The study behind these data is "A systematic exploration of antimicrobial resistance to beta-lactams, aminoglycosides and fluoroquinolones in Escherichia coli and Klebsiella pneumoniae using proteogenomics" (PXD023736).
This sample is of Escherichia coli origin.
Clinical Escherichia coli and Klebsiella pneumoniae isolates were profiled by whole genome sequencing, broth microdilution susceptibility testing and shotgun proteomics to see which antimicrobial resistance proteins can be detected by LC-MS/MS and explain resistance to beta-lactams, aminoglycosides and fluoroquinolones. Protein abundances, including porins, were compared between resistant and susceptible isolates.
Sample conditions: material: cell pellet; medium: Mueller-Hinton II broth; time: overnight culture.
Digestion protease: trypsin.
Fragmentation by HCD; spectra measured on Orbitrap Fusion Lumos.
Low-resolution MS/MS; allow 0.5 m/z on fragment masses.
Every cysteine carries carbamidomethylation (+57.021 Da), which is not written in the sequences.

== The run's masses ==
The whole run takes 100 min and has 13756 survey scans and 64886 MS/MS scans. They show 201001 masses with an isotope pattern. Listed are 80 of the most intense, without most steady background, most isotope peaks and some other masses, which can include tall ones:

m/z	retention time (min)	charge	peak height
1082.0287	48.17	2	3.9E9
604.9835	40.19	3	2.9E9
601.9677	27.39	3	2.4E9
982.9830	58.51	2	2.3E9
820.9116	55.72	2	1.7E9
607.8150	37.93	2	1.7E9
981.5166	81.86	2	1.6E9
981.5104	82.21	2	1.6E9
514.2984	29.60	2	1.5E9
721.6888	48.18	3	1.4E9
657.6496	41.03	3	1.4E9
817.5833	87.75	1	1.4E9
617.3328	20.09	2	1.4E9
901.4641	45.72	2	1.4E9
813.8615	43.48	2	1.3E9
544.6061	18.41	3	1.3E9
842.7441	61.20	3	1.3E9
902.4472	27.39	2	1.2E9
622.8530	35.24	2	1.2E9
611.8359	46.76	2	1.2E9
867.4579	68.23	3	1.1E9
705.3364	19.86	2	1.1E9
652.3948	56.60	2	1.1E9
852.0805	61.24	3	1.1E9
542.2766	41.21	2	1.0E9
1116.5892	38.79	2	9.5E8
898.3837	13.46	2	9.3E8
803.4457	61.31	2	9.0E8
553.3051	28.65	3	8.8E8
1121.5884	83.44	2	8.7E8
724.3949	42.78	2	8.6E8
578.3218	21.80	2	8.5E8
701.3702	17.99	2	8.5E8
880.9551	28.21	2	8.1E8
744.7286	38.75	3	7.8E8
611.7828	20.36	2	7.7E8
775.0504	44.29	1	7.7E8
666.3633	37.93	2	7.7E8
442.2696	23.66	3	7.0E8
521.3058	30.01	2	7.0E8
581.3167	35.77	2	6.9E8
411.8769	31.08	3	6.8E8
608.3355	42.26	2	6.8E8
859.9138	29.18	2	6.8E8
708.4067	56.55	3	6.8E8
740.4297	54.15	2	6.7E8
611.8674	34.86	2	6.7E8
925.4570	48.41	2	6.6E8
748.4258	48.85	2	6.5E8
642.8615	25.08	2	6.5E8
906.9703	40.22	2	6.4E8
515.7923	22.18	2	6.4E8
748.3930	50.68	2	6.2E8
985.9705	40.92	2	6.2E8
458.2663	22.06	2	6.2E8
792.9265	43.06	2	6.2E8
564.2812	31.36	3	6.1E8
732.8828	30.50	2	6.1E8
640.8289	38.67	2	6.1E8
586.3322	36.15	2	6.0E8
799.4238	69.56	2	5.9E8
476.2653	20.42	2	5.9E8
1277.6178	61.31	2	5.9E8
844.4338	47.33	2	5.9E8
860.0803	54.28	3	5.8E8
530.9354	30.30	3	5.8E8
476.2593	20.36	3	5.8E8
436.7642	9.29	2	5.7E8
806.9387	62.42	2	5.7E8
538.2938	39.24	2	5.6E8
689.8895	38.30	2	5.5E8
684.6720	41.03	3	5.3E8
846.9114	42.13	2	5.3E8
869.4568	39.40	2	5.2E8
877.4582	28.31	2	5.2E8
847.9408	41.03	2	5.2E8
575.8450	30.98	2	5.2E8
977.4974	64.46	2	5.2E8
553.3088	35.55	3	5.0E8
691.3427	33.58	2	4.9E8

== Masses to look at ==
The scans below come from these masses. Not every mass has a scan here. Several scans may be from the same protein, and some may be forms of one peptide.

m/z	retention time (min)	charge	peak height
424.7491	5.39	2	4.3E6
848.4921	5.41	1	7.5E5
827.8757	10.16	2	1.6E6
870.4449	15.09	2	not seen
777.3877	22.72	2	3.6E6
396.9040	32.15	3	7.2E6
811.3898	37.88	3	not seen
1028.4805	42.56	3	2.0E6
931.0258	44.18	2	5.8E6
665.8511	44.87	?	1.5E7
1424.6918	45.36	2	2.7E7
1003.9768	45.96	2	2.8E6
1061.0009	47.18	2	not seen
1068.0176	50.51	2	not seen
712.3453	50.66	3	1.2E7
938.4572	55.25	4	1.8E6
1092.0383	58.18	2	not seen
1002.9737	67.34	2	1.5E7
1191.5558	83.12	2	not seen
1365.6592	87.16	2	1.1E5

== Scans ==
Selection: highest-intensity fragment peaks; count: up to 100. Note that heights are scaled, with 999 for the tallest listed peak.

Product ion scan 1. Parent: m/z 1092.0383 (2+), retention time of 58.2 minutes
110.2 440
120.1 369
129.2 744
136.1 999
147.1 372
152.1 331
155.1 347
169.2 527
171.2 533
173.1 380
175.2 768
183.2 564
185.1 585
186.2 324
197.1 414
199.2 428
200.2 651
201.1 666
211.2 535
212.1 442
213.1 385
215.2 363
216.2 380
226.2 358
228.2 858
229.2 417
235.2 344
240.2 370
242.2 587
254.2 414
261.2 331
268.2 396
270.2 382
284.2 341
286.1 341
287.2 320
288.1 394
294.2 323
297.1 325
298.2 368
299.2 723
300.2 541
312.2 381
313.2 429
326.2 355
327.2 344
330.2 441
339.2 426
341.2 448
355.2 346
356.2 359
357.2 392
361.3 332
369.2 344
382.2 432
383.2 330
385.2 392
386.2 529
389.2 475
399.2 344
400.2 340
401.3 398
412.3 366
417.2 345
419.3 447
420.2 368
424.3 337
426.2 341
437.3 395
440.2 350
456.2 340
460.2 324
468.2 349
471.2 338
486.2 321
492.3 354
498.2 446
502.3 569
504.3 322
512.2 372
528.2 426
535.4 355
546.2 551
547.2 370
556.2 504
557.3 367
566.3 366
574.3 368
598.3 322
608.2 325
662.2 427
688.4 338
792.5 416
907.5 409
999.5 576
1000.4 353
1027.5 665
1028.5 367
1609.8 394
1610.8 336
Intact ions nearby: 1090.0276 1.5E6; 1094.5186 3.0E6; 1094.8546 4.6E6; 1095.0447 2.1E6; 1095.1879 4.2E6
Top hit: FTTSHPIEFTDDIIEVYR
Chance of being right: 90%
Protein: tRNA-2-methylthio-N(6)-dimethylallyladenosine synthase (miaB, P0AEI3)
What each peak is: 110.2 Imm-H, 136.1 Imm-Y, 175.2 y1, 437.3 y3 or b4, 556.2 b5-18, 566.3 y4, 574.3 b5, 792.5 y6, 907.5 y7, 1609.8 y13, 1610.8 y13+i

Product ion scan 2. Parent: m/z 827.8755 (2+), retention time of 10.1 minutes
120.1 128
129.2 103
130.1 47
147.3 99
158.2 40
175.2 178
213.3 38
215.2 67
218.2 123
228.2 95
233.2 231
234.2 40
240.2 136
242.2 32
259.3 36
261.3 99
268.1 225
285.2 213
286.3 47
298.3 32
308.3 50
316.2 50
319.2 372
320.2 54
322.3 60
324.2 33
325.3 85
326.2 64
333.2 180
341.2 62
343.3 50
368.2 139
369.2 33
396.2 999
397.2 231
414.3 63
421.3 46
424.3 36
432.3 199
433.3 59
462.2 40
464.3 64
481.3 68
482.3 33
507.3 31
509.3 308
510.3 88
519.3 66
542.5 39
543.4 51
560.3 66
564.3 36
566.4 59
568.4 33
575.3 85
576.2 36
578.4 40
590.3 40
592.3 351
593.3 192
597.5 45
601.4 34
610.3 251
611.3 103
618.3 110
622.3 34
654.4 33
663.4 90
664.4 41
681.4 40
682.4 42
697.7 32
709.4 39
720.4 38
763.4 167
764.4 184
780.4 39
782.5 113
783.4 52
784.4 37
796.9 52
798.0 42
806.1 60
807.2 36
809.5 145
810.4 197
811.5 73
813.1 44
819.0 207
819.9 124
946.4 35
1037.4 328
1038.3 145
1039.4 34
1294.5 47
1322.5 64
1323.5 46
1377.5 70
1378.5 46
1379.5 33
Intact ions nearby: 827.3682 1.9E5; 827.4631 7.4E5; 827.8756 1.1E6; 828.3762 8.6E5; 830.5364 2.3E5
Top hit: FISNRPCASCEGTR
Chance of being right: 99%
Protein: UvrABC system protein A (uvrA, Q8X5U9)
What each peak is: 158.2 y1-17, 175.2 y1, 233.2 a2, 259.3 y2-17, 261.3 b2, 316.2 y3-17, 333.2 y3, 590.3 a5, 601.4 b5-17, 618.3 b5, 622.3 y5, 709.4 y6, 763.4 y7-17, 780.4 y7, 819.0 precursor-18^2, 946.4 b8, 1037.4 y9, 1038.3 y9+i, 1322.5 b11, 1323.5 b11+i, 1377.5 y12-17, 1378.5 y12-17+i

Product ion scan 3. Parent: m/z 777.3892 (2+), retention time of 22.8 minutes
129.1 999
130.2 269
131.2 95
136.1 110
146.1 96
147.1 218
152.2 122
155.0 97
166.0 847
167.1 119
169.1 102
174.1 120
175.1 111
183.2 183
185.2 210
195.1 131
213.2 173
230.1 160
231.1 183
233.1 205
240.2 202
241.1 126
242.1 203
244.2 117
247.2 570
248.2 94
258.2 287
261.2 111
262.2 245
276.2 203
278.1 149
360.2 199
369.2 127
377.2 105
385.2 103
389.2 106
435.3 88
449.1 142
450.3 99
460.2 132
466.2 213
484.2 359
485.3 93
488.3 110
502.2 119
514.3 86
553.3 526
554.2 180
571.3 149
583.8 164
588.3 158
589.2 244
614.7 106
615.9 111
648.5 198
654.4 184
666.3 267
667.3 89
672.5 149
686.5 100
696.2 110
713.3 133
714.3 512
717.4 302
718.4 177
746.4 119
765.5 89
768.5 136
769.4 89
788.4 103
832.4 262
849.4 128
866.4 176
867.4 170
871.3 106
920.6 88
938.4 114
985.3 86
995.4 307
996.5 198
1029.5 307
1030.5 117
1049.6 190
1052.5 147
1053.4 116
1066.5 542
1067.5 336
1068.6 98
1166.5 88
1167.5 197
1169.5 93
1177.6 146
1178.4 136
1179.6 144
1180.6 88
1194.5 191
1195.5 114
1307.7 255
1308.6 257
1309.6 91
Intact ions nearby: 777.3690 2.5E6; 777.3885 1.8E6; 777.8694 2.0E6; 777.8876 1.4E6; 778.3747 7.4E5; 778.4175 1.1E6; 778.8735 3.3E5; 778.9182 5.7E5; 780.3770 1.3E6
Top hit: VM(ox)LQAYDEGRLDK
Chance of being right: 99%
Protein: ATP synthase gamma chain (atpG, P0ABA8)
What each peak is: 129.1 y1-18, 136.1 Imm-Y, 147.1 y1, 244.2 y2-18, 247.2 b2, 262.2 y2, 360.2 b3, 460.2 a4, 488.3 b4, 514.3 y4-17, 571.3 y5-17, 588.3 y5, 654.4 y11^2, 717.4 y6, 718.4 y6+i, 768.5 precursor-18^2, 832.4 y7, 995.4 y8, 996.5 y8+i, 1066.5 y9, 1067.5 y9+i, 1177.6 y10-17, 1178.4 y10-17+i, 1179.6 b10, 1180.6 b10+i, 1194.5 y10, 1195.5 y10+i, 1307.7 y11, 1308.6 y11+i

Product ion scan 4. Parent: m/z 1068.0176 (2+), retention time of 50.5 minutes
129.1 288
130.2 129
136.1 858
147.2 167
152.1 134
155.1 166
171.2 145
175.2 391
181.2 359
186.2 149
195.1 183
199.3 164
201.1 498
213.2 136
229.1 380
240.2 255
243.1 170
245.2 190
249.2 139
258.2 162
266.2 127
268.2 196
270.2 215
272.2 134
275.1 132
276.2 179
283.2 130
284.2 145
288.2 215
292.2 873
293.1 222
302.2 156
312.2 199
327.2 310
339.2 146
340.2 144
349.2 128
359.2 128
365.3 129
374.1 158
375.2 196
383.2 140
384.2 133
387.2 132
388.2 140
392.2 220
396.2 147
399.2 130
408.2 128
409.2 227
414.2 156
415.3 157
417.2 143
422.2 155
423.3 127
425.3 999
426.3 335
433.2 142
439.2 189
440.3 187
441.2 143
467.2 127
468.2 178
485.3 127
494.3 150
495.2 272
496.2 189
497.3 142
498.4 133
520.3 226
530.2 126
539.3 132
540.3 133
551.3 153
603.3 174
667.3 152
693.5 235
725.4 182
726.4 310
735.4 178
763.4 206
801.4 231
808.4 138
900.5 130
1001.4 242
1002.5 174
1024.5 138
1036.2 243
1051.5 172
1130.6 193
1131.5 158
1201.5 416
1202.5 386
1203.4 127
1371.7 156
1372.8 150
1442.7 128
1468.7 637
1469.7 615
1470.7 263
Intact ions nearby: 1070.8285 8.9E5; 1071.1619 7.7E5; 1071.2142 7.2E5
Top hit: DIYQM(ox)PGIAETVNFDHIR
Chance of being right: 99%
Protein: Glutathionyl-hydroquinone reductase YqjG (yqjG, P42620)
What each peak is: 136.1 Imm-Y, 175.2 y1, 201.1 a2, 229.1 b2, 270.2 y2-18, 288.2 y2, 374.1 b3-18, 392.2 b3, 408.2 y3-17, 425.3 y3, 426.3 y3+i, 520.3 b4, 540.3 y4, 667.3 b5, 801.4 y6, 808.4 y14^2, 900.5 y7, 1001.4 y8, 1002.5 y8+i, 1130.6 y9, 1131.5 y9+i, 1201.5 y10, 1202.5 y10+i, 1371.7 y12, 1372.8 y12+i, 1468.7 y13, 1469.7 y13+i

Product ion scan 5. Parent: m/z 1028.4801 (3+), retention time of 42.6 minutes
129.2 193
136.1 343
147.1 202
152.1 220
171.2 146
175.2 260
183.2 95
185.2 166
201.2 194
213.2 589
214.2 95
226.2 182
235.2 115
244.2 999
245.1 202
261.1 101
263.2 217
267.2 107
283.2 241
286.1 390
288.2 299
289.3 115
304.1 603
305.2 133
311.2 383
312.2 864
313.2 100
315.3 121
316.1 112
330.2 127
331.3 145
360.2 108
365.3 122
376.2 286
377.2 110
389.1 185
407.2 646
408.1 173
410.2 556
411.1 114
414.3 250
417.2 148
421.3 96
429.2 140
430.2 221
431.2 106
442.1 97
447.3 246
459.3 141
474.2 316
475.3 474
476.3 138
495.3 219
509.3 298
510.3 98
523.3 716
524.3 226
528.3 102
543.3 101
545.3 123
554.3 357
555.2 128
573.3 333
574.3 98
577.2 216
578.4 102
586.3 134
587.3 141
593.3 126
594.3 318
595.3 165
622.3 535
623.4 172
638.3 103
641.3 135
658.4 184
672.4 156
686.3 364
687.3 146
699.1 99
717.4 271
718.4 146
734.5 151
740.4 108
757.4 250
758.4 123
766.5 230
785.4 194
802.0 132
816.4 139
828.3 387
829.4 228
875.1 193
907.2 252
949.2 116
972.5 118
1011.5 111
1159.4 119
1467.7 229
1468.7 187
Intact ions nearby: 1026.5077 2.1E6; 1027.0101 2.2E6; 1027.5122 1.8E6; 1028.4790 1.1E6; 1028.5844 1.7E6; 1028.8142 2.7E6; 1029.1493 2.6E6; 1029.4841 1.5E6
Top hit: TSDISSGEYAIM(ox)PLAPM(ox)KESDAPNEELR
Chance of being right: 90%
Protein: Uncharacterized protein YcjY (ycjY, P76049)
What each peak is: 136.1 Imm-Y, 175.2 y1, 286.1 b3-18, 288.2 y2, 304.1 b3, 417.2 y3 or b4, 528.3 y4-18, 740.4 y6-17, 757.4 y6, 758.4 y6+i, 766.5 y13^2, 802.0 y14^2, 828.3 y7, 829.4 y7+i, 907.2 y16^2, 1011.5 b10, 1159.4 y10

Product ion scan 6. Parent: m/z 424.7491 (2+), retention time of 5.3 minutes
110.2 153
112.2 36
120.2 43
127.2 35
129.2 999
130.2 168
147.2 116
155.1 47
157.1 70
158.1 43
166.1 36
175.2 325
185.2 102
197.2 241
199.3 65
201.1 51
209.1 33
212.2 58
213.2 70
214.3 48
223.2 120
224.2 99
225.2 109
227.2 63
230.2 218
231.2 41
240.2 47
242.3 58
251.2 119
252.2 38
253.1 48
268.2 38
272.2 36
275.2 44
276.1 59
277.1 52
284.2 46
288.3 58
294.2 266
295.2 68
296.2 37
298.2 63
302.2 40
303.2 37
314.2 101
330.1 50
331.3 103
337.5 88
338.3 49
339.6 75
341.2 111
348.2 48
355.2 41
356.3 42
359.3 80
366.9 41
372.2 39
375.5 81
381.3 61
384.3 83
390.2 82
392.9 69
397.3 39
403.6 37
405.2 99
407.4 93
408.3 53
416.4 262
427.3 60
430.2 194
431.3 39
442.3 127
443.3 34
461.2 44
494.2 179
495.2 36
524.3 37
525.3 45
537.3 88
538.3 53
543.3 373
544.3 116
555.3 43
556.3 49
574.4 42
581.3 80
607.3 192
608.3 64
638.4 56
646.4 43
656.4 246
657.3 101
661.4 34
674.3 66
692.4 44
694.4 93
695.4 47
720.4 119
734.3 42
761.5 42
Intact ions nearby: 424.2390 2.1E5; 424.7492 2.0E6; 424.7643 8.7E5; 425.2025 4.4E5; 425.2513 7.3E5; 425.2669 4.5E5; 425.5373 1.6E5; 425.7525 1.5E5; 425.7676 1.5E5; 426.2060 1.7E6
Top hit: KLLAEM(ox)K
Chance of being right: 99%
Protein: ATP synthase gamma chain (atpG, P0ABA8)
What each peak is: 129.2 y1-18, 147.2 y1, 225.2 b2-17, 242.3 b2, 276.1 y2-18, 294.2 y2, 355.2 b3, 405.2 y3-18, 494.2 y4, 495.2 y4+i, 537.3 b5-18, 555.3 b5, 607.3 y5, 608.3 y5+i, 720.4 y6

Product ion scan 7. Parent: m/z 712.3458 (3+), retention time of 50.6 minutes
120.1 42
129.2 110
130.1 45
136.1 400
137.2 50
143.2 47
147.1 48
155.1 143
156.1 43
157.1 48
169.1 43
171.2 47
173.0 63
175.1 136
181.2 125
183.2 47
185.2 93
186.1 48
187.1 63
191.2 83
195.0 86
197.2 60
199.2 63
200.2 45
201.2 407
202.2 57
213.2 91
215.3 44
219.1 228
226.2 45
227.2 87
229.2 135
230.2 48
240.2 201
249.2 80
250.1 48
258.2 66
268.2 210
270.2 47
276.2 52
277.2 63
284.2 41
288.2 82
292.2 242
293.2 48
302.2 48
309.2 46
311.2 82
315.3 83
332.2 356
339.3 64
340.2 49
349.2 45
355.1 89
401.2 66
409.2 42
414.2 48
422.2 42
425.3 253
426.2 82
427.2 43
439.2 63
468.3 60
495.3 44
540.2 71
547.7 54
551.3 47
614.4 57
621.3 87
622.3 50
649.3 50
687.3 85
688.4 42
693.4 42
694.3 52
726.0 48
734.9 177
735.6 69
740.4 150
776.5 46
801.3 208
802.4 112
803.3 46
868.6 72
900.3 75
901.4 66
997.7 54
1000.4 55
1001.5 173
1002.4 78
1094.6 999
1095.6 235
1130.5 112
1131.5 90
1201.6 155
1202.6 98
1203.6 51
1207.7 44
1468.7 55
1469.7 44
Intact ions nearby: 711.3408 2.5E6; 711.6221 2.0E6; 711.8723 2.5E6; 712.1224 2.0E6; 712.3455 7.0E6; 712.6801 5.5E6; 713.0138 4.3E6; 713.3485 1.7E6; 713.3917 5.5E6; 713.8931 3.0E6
The same neutral mass as scan 4, in a different charge state and at about the same time. Recurring here: scan 4's y2, y3, y4, y6, y8, y9, y10 and y13.
Top hit: DIYQM(ox)PGIAETVNFDHIR
Chance of being right: 99%
Protein: Glutathionyl-hydroquinone reductase YqjG (yqjG, P42620)
What each peak is: 120.1 Imm-F, 136.1 Imm-Y, 157.1 y1-18, 175.1 y1, 201.2 a2, 213.2 y3^2, 229.2 b2, 270.2 y2-18, 288.2 y2, 425.3 y3, 426.2 y3+i, 540.2 y4, 687.3 y5, 688.4 y5+i, 734.9 y13^2, 801.3 y6, 802.4 y6+i, 1001.5 y8, 1002.4 y8+i, 1130.5 y9, 1131.5 y9+i, 1201.6 y10, 1202.6 y10+i, 1468.7 y13, 1469.7 y13+i

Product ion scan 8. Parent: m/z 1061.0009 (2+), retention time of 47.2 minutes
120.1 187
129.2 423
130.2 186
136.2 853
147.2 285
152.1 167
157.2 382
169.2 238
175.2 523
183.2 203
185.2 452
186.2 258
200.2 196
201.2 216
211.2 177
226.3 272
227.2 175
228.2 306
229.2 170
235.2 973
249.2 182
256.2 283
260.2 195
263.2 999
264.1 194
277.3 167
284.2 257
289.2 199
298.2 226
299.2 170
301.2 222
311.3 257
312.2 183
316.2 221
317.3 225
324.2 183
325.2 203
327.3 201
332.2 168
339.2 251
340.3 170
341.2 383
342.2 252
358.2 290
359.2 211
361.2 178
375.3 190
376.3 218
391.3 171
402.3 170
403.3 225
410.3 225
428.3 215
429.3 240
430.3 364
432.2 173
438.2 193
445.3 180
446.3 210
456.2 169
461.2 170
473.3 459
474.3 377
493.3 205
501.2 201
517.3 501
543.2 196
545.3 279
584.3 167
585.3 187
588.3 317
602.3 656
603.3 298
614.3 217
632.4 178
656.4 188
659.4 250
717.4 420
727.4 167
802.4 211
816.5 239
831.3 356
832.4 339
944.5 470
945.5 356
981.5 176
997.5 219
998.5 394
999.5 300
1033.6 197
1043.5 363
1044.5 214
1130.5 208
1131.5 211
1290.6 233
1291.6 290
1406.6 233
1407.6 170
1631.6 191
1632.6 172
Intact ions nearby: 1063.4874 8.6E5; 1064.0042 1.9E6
Top hit: VYLNPQDCSVIN(deam)DEALNR
Chance of being right: 55%
Lower-ranked matches: VYLNPQ(deam)DCSVINDEALNR (20%); VYLN(deam)PQDCSVINDEALNR (15%)
The fragments leave the site open.
Protein: Putative glucose-6-phosphate 1-epimerase (yeaD, P39173)
What each peak is for the first candidate: 136.2 Imm-Y, 157.2 y1-18, 175.2 y1, 235.2 a2, 263.2 b2, 289.2 y2, 358.2 b3-18, 376.3 b3, 402.3 y3, 473.3 y4, 584.3 y5-18, 585.3 y5-17, 602.3 y5, 603.3 y5+i, 717.4 y6, 802.4 a7, 816.5 y14^2, 945.5 y8, 1044.5 y9, 1131.5 y10, 1291.6 y11, 1406.6 y12, 1407.6 y12+i, 1631.6 y14, 1632.6 y14+i

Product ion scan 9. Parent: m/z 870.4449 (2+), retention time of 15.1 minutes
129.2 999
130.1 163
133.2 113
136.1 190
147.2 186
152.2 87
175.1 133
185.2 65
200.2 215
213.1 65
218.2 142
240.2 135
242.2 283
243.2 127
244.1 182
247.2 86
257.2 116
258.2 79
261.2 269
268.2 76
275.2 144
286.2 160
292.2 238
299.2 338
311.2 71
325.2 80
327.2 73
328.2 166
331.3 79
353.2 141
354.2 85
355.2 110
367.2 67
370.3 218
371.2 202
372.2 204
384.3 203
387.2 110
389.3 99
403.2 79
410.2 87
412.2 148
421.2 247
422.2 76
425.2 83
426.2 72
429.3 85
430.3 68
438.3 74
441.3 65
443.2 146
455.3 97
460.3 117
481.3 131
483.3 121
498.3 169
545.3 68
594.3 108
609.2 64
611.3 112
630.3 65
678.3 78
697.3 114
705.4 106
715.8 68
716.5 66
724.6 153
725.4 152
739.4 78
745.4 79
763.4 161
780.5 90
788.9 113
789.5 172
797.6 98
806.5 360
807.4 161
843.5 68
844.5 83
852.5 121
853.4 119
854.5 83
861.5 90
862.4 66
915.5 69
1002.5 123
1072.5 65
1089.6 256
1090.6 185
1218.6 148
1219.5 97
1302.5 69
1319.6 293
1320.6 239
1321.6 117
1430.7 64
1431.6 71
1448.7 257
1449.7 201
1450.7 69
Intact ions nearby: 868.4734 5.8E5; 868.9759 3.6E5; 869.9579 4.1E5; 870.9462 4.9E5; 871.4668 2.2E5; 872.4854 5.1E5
Top hit: YKETESSAVREELAK
Chance of being right: 99%
Protein: UvrABC system protein A (uvrA, Q8X5U9)
What each peak is: 129.2 y1-18, 147.2 y1, 200.2 y2-18, 218.2 y2, 275.2 b2-17, 292.2 b2, 331.3 y3, 403.2 b3-18, 421.2 b3, 422.2 b3+i, 460.3 y4, 545.3 y10^2, 745.4 y6, 844.5 y7, 861.5 precursor-18^2, 915.5 y8, 1002.5 y9, 1072.5 y10-17, 1089.6 y10, 1090.6 y10+i, 1218.6 y11, 1219.5 y11+i, 1319.6 y12, 1320.6 y12+i, 1430.7 y13-18, 1431.6 y13-17, 1448.7 y13, 1449.7 y13+i

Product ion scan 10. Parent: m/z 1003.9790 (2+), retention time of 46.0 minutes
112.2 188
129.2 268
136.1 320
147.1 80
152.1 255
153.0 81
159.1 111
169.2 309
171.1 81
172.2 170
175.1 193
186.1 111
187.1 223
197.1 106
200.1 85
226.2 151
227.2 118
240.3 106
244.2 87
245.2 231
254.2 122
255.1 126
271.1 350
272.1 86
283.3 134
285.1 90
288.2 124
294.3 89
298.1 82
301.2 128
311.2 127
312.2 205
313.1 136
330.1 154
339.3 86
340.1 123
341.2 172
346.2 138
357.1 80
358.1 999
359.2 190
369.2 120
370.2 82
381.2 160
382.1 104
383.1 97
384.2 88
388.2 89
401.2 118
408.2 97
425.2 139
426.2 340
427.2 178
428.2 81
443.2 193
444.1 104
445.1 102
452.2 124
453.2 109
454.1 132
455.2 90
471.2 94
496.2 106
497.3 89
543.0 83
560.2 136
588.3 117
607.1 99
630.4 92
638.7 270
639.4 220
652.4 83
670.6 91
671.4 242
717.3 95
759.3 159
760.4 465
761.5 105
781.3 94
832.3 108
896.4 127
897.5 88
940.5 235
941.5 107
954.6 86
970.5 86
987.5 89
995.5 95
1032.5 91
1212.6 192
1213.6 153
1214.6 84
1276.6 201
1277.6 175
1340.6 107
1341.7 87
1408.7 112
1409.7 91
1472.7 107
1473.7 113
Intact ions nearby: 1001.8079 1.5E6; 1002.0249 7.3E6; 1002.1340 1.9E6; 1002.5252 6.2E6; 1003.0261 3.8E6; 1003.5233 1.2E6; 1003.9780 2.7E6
Top hit: DANGIPVPM(ox)TVDESIASM(ox)K
Chance of being right: 99%
Protein: Formate hydrogenlyase (hycG, A0A9Q6Z631)
What each peak is: 129.2 y1-18, 147.1 y1, 159.1 a2, 169.2 b2-18, 187.1 b2, 294.3 y2, 301.2 b3, 330.1 a4, 340.1 b4-18, 341.2 b4-17, 358.1 b4, 359.2 b4+i, 381.2 y3, 443.2 a5, 452.2 y4, 454.1 b5-17, 471.2 b5, 652.4 y6, 781.3 y7, 896.4 y8, 897.5 y8+i, 1340.6 y12, 1341.7 y12+i

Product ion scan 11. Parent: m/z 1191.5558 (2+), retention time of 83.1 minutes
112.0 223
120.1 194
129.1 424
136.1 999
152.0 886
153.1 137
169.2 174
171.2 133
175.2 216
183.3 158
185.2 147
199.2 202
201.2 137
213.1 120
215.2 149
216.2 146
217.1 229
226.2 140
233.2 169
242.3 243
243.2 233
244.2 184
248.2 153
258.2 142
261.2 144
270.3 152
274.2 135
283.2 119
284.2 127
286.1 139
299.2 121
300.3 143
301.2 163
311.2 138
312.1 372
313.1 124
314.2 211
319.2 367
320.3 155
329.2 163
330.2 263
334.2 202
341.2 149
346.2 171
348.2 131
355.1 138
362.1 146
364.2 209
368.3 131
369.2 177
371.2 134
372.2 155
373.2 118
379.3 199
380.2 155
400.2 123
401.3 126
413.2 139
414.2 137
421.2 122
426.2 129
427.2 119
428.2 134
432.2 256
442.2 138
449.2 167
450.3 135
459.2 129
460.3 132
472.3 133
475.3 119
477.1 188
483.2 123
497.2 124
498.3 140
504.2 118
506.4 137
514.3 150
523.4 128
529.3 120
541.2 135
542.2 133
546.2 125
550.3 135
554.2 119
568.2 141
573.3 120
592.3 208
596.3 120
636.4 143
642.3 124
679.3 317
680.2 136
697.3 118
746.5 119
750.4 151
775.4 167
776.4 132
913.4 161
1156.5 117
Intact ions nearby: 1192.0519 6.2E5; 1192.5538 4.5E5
Top hit: TSYSEFLSQLANQYASCLKGD
Chance of being right: 90%
Protein: High-affinity zinc uptake system protein ZnuA (znuA, P39172)
What each peak is: 120.1 Imm-F, 136.1 Imm-Y, 319.2 y3, 334.2 b3-18, 421.2 b4-18, 432.2 y4, 550.3 b5-18, 568.2 b5, 592.3 y5, 679.3 y6, 680.2 y6+i, 697.3 b6-18, 750.4 y7, 913.4 y8, 1156.5 b10

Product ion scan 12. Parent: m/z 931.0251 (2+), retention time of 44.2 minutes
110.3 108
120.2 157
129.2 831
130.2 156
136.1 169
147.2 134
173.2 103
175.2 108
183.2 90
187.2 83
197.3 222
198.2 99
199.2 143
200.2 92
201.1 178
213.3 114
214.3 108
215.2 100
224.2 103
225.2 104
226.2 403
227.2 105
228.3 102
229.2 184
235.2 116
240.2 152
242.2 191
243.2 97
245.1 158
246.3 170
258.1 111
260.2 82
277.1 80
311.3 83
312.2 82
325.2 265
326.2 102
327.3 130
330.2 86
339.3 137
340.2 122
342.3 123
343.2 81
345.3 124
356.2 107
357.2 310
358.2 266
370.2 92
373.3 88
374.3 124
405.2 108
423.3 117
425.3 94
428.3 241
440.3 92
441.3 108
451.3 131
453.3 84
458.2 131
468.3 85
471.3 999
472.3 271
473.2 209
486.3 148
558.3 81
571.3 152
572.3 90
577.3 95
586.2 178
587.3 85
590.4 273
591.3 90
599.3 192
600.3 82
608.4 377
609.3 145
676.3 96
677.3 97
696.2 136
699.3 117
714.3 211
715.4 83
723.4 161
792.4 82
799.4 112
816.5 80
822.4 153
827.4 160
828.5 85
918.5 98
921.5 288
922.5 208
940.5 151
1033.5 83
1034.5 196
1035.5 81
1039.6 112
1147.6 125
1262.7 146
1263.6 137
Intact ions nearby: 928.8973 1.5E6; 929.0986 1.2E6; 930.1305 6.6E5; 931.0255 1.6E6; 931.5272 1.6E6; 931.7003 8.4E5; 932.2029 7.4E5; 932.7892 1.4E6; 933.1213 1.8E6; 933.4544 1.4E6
Top hit: KLDELDLIVVDHPQVK
Chance of being right: 99%
Protein: Putative glucose-6-phosphate 1-epimerase (yeaD, P39173)
What each peak is: 129.2 y1-18, 147.2 y1, 224.2 b2-18, 225.2 b2-17, 242.2 b2, 246.3 y2, 339.3 b3-18, 356.2 y3-18, 357.2 b3, 374.3 y3, 453.3 y4-18, 458.2 a4, 468.3 b4-18, 471.3 y4, 472.3 y4+i, 486.3 b4, 571.3 a5, 599.3 b5, 600.3 b5+i, 608.4 y5, 609.3 y5+i, 714.3 b6, 715.4 b6+i, 723.4 y6, 799.4 a7, 822.4 y7, 827.4 b7, 828.5 b7+i, 921.5 y8, 940.5 b8, 1034.5 y9, 1035.5 y9+i, 1039.6 b9, 1147.6 y10, 1262.7 y11, 1263.6 y11+i

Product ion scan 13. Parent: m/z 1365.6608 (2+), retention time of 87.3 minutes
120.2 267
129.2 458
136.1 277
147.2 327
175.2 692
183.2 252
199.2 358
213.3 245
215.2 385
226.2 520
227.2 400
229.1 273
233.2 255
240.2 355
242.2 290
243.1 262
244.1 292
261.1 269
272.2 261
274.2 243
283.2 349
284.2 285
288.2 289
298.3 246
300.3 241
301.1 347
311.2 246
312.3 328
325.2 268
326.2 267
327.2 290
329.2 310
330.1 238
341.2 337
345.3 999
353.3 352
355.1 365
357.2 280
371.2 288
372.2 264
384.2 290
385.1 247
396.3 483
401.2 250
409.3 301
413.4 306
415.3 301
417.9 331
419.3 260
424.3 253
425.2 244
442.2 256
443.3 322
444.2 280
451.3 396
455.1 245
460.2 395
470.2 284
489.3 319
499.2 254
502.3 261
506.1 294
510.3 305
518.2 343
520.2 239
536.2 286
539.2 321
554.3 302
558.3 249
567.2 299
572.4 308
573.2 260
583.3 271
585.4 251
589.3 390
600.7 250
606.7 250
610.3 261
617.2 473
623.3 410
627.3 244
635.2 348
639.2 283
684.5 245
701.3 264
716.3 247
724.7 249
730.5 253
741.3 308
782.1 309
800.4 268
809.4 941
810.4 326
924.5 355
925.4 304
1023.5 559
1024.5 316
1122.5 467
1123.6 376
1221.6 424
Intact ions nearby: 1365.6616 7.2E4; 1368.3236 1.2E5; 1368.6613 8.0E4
Top hit: unassigned

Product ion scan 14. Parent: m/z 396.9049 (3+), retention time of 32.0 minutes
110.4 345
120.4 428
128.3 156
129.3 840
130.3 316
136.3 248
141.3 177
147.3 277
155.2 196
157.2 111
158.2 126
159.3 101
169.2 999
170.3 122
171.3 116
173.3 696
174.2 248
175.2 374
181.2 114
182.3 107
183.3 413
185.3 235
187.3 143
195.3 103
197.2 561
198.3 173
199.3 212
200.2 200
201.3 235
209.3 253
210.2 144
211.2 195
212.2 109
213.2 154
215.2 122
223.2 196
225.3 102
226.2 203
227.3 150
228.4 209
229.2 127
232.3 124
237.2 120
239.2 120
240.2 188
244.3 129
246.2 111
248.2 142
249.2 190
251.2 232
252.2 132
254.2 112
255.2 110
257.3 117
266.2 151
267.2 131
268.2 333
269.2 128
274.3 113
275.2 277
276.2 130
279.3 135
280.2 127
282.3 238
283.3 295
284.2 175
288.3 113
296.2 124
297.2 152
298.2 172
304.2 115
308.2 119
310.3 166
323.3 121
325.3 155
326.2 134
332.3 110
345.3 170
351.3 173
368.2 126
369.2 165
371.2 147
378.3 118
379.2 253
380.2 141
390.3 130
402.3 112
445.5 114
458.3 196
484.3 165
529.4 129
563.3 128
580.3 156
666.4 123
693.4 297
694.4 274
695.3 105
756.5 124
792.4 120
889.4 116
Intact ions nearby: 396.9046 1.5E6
Top hit: VTVPVLW(kyn)DKK
Chance of being right: 90%
Protein: Glutathionyl-hydroquinone reductase YqjG (yqjG, P42620)
What each peak is: 129.3 y1-18, 147.3 y1, 173.3 a2, 183.3 b2-18, 201.3 b2, 275.2 y2, 390.3 y3, 445.5 y7^2, 580.3 y4, 693.4 y5, 792.4 y6

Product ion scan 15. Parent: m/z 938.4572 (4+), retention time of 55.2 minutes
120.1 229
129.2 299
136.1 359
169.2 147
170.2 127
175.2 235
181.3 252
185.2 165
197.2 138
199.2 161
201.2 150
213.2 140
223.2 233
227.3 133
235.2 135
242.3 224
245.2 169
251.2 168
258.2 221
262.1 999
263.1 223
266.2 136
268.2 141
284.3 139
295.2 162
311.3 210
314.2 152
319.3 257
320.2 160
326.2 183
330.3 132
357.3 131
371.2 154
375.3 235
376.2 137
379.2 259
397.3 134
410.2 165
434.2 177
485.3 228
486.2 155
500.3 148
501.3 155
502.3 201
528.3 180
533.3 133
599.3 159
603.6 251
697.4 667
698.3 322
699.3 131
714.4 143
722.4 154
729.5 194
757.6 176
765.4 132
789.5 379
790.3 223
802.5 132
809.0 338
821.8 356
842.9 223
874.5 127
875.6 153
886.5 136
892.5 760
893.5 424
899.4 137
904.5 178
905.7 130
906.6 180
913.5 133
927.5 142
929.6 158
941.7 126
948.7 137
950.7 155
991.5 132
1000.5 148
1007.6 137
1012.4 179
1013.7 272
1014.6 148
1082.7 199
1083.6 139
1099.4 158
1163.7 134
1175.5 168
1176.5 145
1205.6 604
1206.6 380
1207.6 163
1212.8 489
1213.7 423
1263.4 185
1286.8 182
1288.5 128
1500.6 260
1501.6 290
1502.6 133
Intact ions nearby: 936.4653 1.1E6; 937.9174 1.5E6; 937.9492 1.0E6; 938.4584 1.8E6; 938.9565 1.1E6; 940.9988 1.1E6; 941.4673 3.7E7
Top hit: SYQLTAEDFGLTPYHQEQLAGGTPEEN(deam)RDILTR
Chance of being right: 30%
Lower-ranked matches: SYQLTAEDFGLTPYHQEQLAGGTPEENRDILTR picked at isotope +1 (25%); something unlisted (45%)
Protein: Bifunctional protein TrpGD (trpGD, P00904), if the peptide is right
What each peak is for the first candidate: 120.1 Imm-F, 136.1 Imm-Y, 175.2 y1, 223.2 a2, 251.2 b2, 371.2 y3-18, 379.2 b3, 485.3 y4-17, 502.3 y4, 599.3 y5-18, 765.4 y14^2 or a7, 809.0 y21^3, 821.8 y15^2, 950.7 y17^2, 1000.5 y8-17, 1175.5 b21^2, 1212.8 y21^2

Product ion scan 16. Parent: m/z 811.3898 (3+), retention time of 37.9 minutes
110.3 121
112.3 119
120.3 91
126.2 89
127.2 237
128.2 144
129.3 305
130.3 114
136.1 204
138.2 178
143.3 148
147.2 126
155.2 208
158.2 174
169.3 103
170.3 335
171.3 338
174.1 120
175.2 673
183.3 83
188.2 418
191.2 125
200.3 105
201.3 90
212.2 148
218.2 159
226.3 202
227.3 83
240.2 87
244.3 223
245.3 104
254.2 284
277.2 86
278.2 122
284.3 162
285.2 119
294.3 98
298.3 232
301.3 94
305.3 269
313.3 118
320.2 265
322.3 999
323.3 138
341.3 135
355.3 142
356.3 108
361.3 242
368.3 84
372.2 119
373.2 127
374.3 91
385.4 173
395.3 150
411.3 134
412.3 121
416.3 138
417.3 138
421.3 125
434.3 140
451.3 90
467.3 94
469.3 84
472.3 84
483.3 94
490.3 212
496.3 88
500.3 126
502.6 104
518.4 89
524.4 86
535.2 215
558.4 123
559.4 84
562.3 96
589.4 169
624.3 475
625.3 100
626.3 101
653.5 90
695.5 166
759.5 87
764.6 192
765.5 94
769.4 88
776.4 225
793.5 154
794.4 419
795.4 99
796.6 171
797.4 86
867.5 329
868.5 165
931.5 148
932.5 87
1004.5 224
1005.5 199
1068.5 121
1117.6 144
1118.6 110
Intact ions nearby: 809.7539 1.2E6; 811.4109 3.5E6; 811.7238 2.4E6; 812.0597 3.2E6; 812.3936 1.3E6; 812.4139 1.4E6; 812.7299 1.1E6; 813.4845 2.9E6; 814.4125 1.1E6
Top hit: GPGEQDEQPAEILHGDM(ox)VQPLR
Chance of being right: 90%
Protein: Formate hydrogenlyase (hycG, A0A9Q6Z631)
What each peak is: 155.2 b2, 171.3 b4^2, 175.2 y1, 212.2 b3, 385.4 y3, 469.3 b5, 626.3 b12^2, 759.5 y6, 796.6 y14^2, 931.5 y8, 932.5 y8+i, 1068.5 y9

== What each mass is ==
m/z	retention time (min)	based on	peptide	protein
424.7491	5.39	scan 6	KLLAEM(ox)K	atpG
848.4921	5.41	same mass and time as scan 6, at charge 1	KLLAEM(ox)K	atpG
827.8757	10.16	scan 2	FISNRPCASCEGTR	uvrA
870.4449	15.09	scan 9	YKETESSAVREELAK	uvrA
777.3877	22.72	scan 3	VM(ox)LQAYDEGRLDK	atpG
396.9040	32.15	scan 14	VTVPVLW(kyn)DKK	yqjG
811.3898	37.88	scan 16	GPGEQDEQPAEILHGDM(ox)VQPLR	hycG
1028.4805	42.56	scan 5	TSDISSGEYAIM(ox)PLAPM(ox)KESDAPNEELR	ycjY
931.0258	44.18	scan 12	KLDELDLIVVDHPQVK	yeaD
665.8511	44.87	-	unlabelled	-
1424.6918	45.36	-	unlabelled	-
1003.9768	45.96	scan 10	DANGIPVPM(ox)TVDESIASM(ox)K	hycG
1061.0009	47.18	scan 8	VYLNPQDCSVIN(deam)DEALNR (site uncertain)	yeaD
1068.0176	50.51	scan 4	DIYQM(ox)PGIAETVNFDHIR	yqjG
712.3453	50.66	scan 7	DIYQM(ox)PGIAETVNFDHIR	yqjG
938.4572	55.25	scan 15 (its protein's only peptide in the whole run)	SYQLTAEDFGLTPYHQEQLAGGTPEEN(deam)RDILTR (only a guess)	trpGD, if the peptide is right (rests on one peptide)
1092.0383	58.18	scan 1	FTTSHPIEFTDDIIEVYR	miaB
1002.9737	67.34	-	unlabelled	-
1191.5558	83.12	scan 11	TSYSEFLSQLANQYASCLKGD	znuA
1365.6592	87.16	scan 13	unlabelled	-

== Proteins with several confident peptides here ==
- Scans 2 and 9: 2 peptides of UvrABC system protein A (uvrA, Q8X5U9). These scans cover residues 385-413 of its 940 residues.
- Scans 3 and 6: 2 peptides of ATP synthase gamma chain (atpG, P0ABA8). These scans cover residues 98-104 and 155-167 of its 287 residues.
- Scans 4, 7 and 14: 2 peptides of Glutathionyl-hydroquinone reductase YqjG (yqjG, P42620). These scans cover residues 131-140 and 276-293 of its 328 residues.
- Scans 8 and 12: 2 peptides of Putative glucose-6-phosphate 1-epimerase (yeaD, P39173). These scans cover residues 22-37 and 210-227 of its 294 residues.
- Scans 10 and 16: 2 peptides of Formate hydrogenlyase (hycG, A0A9Q6Z631). These scans cover residues 9-27 and 171-192 of its 255 residues.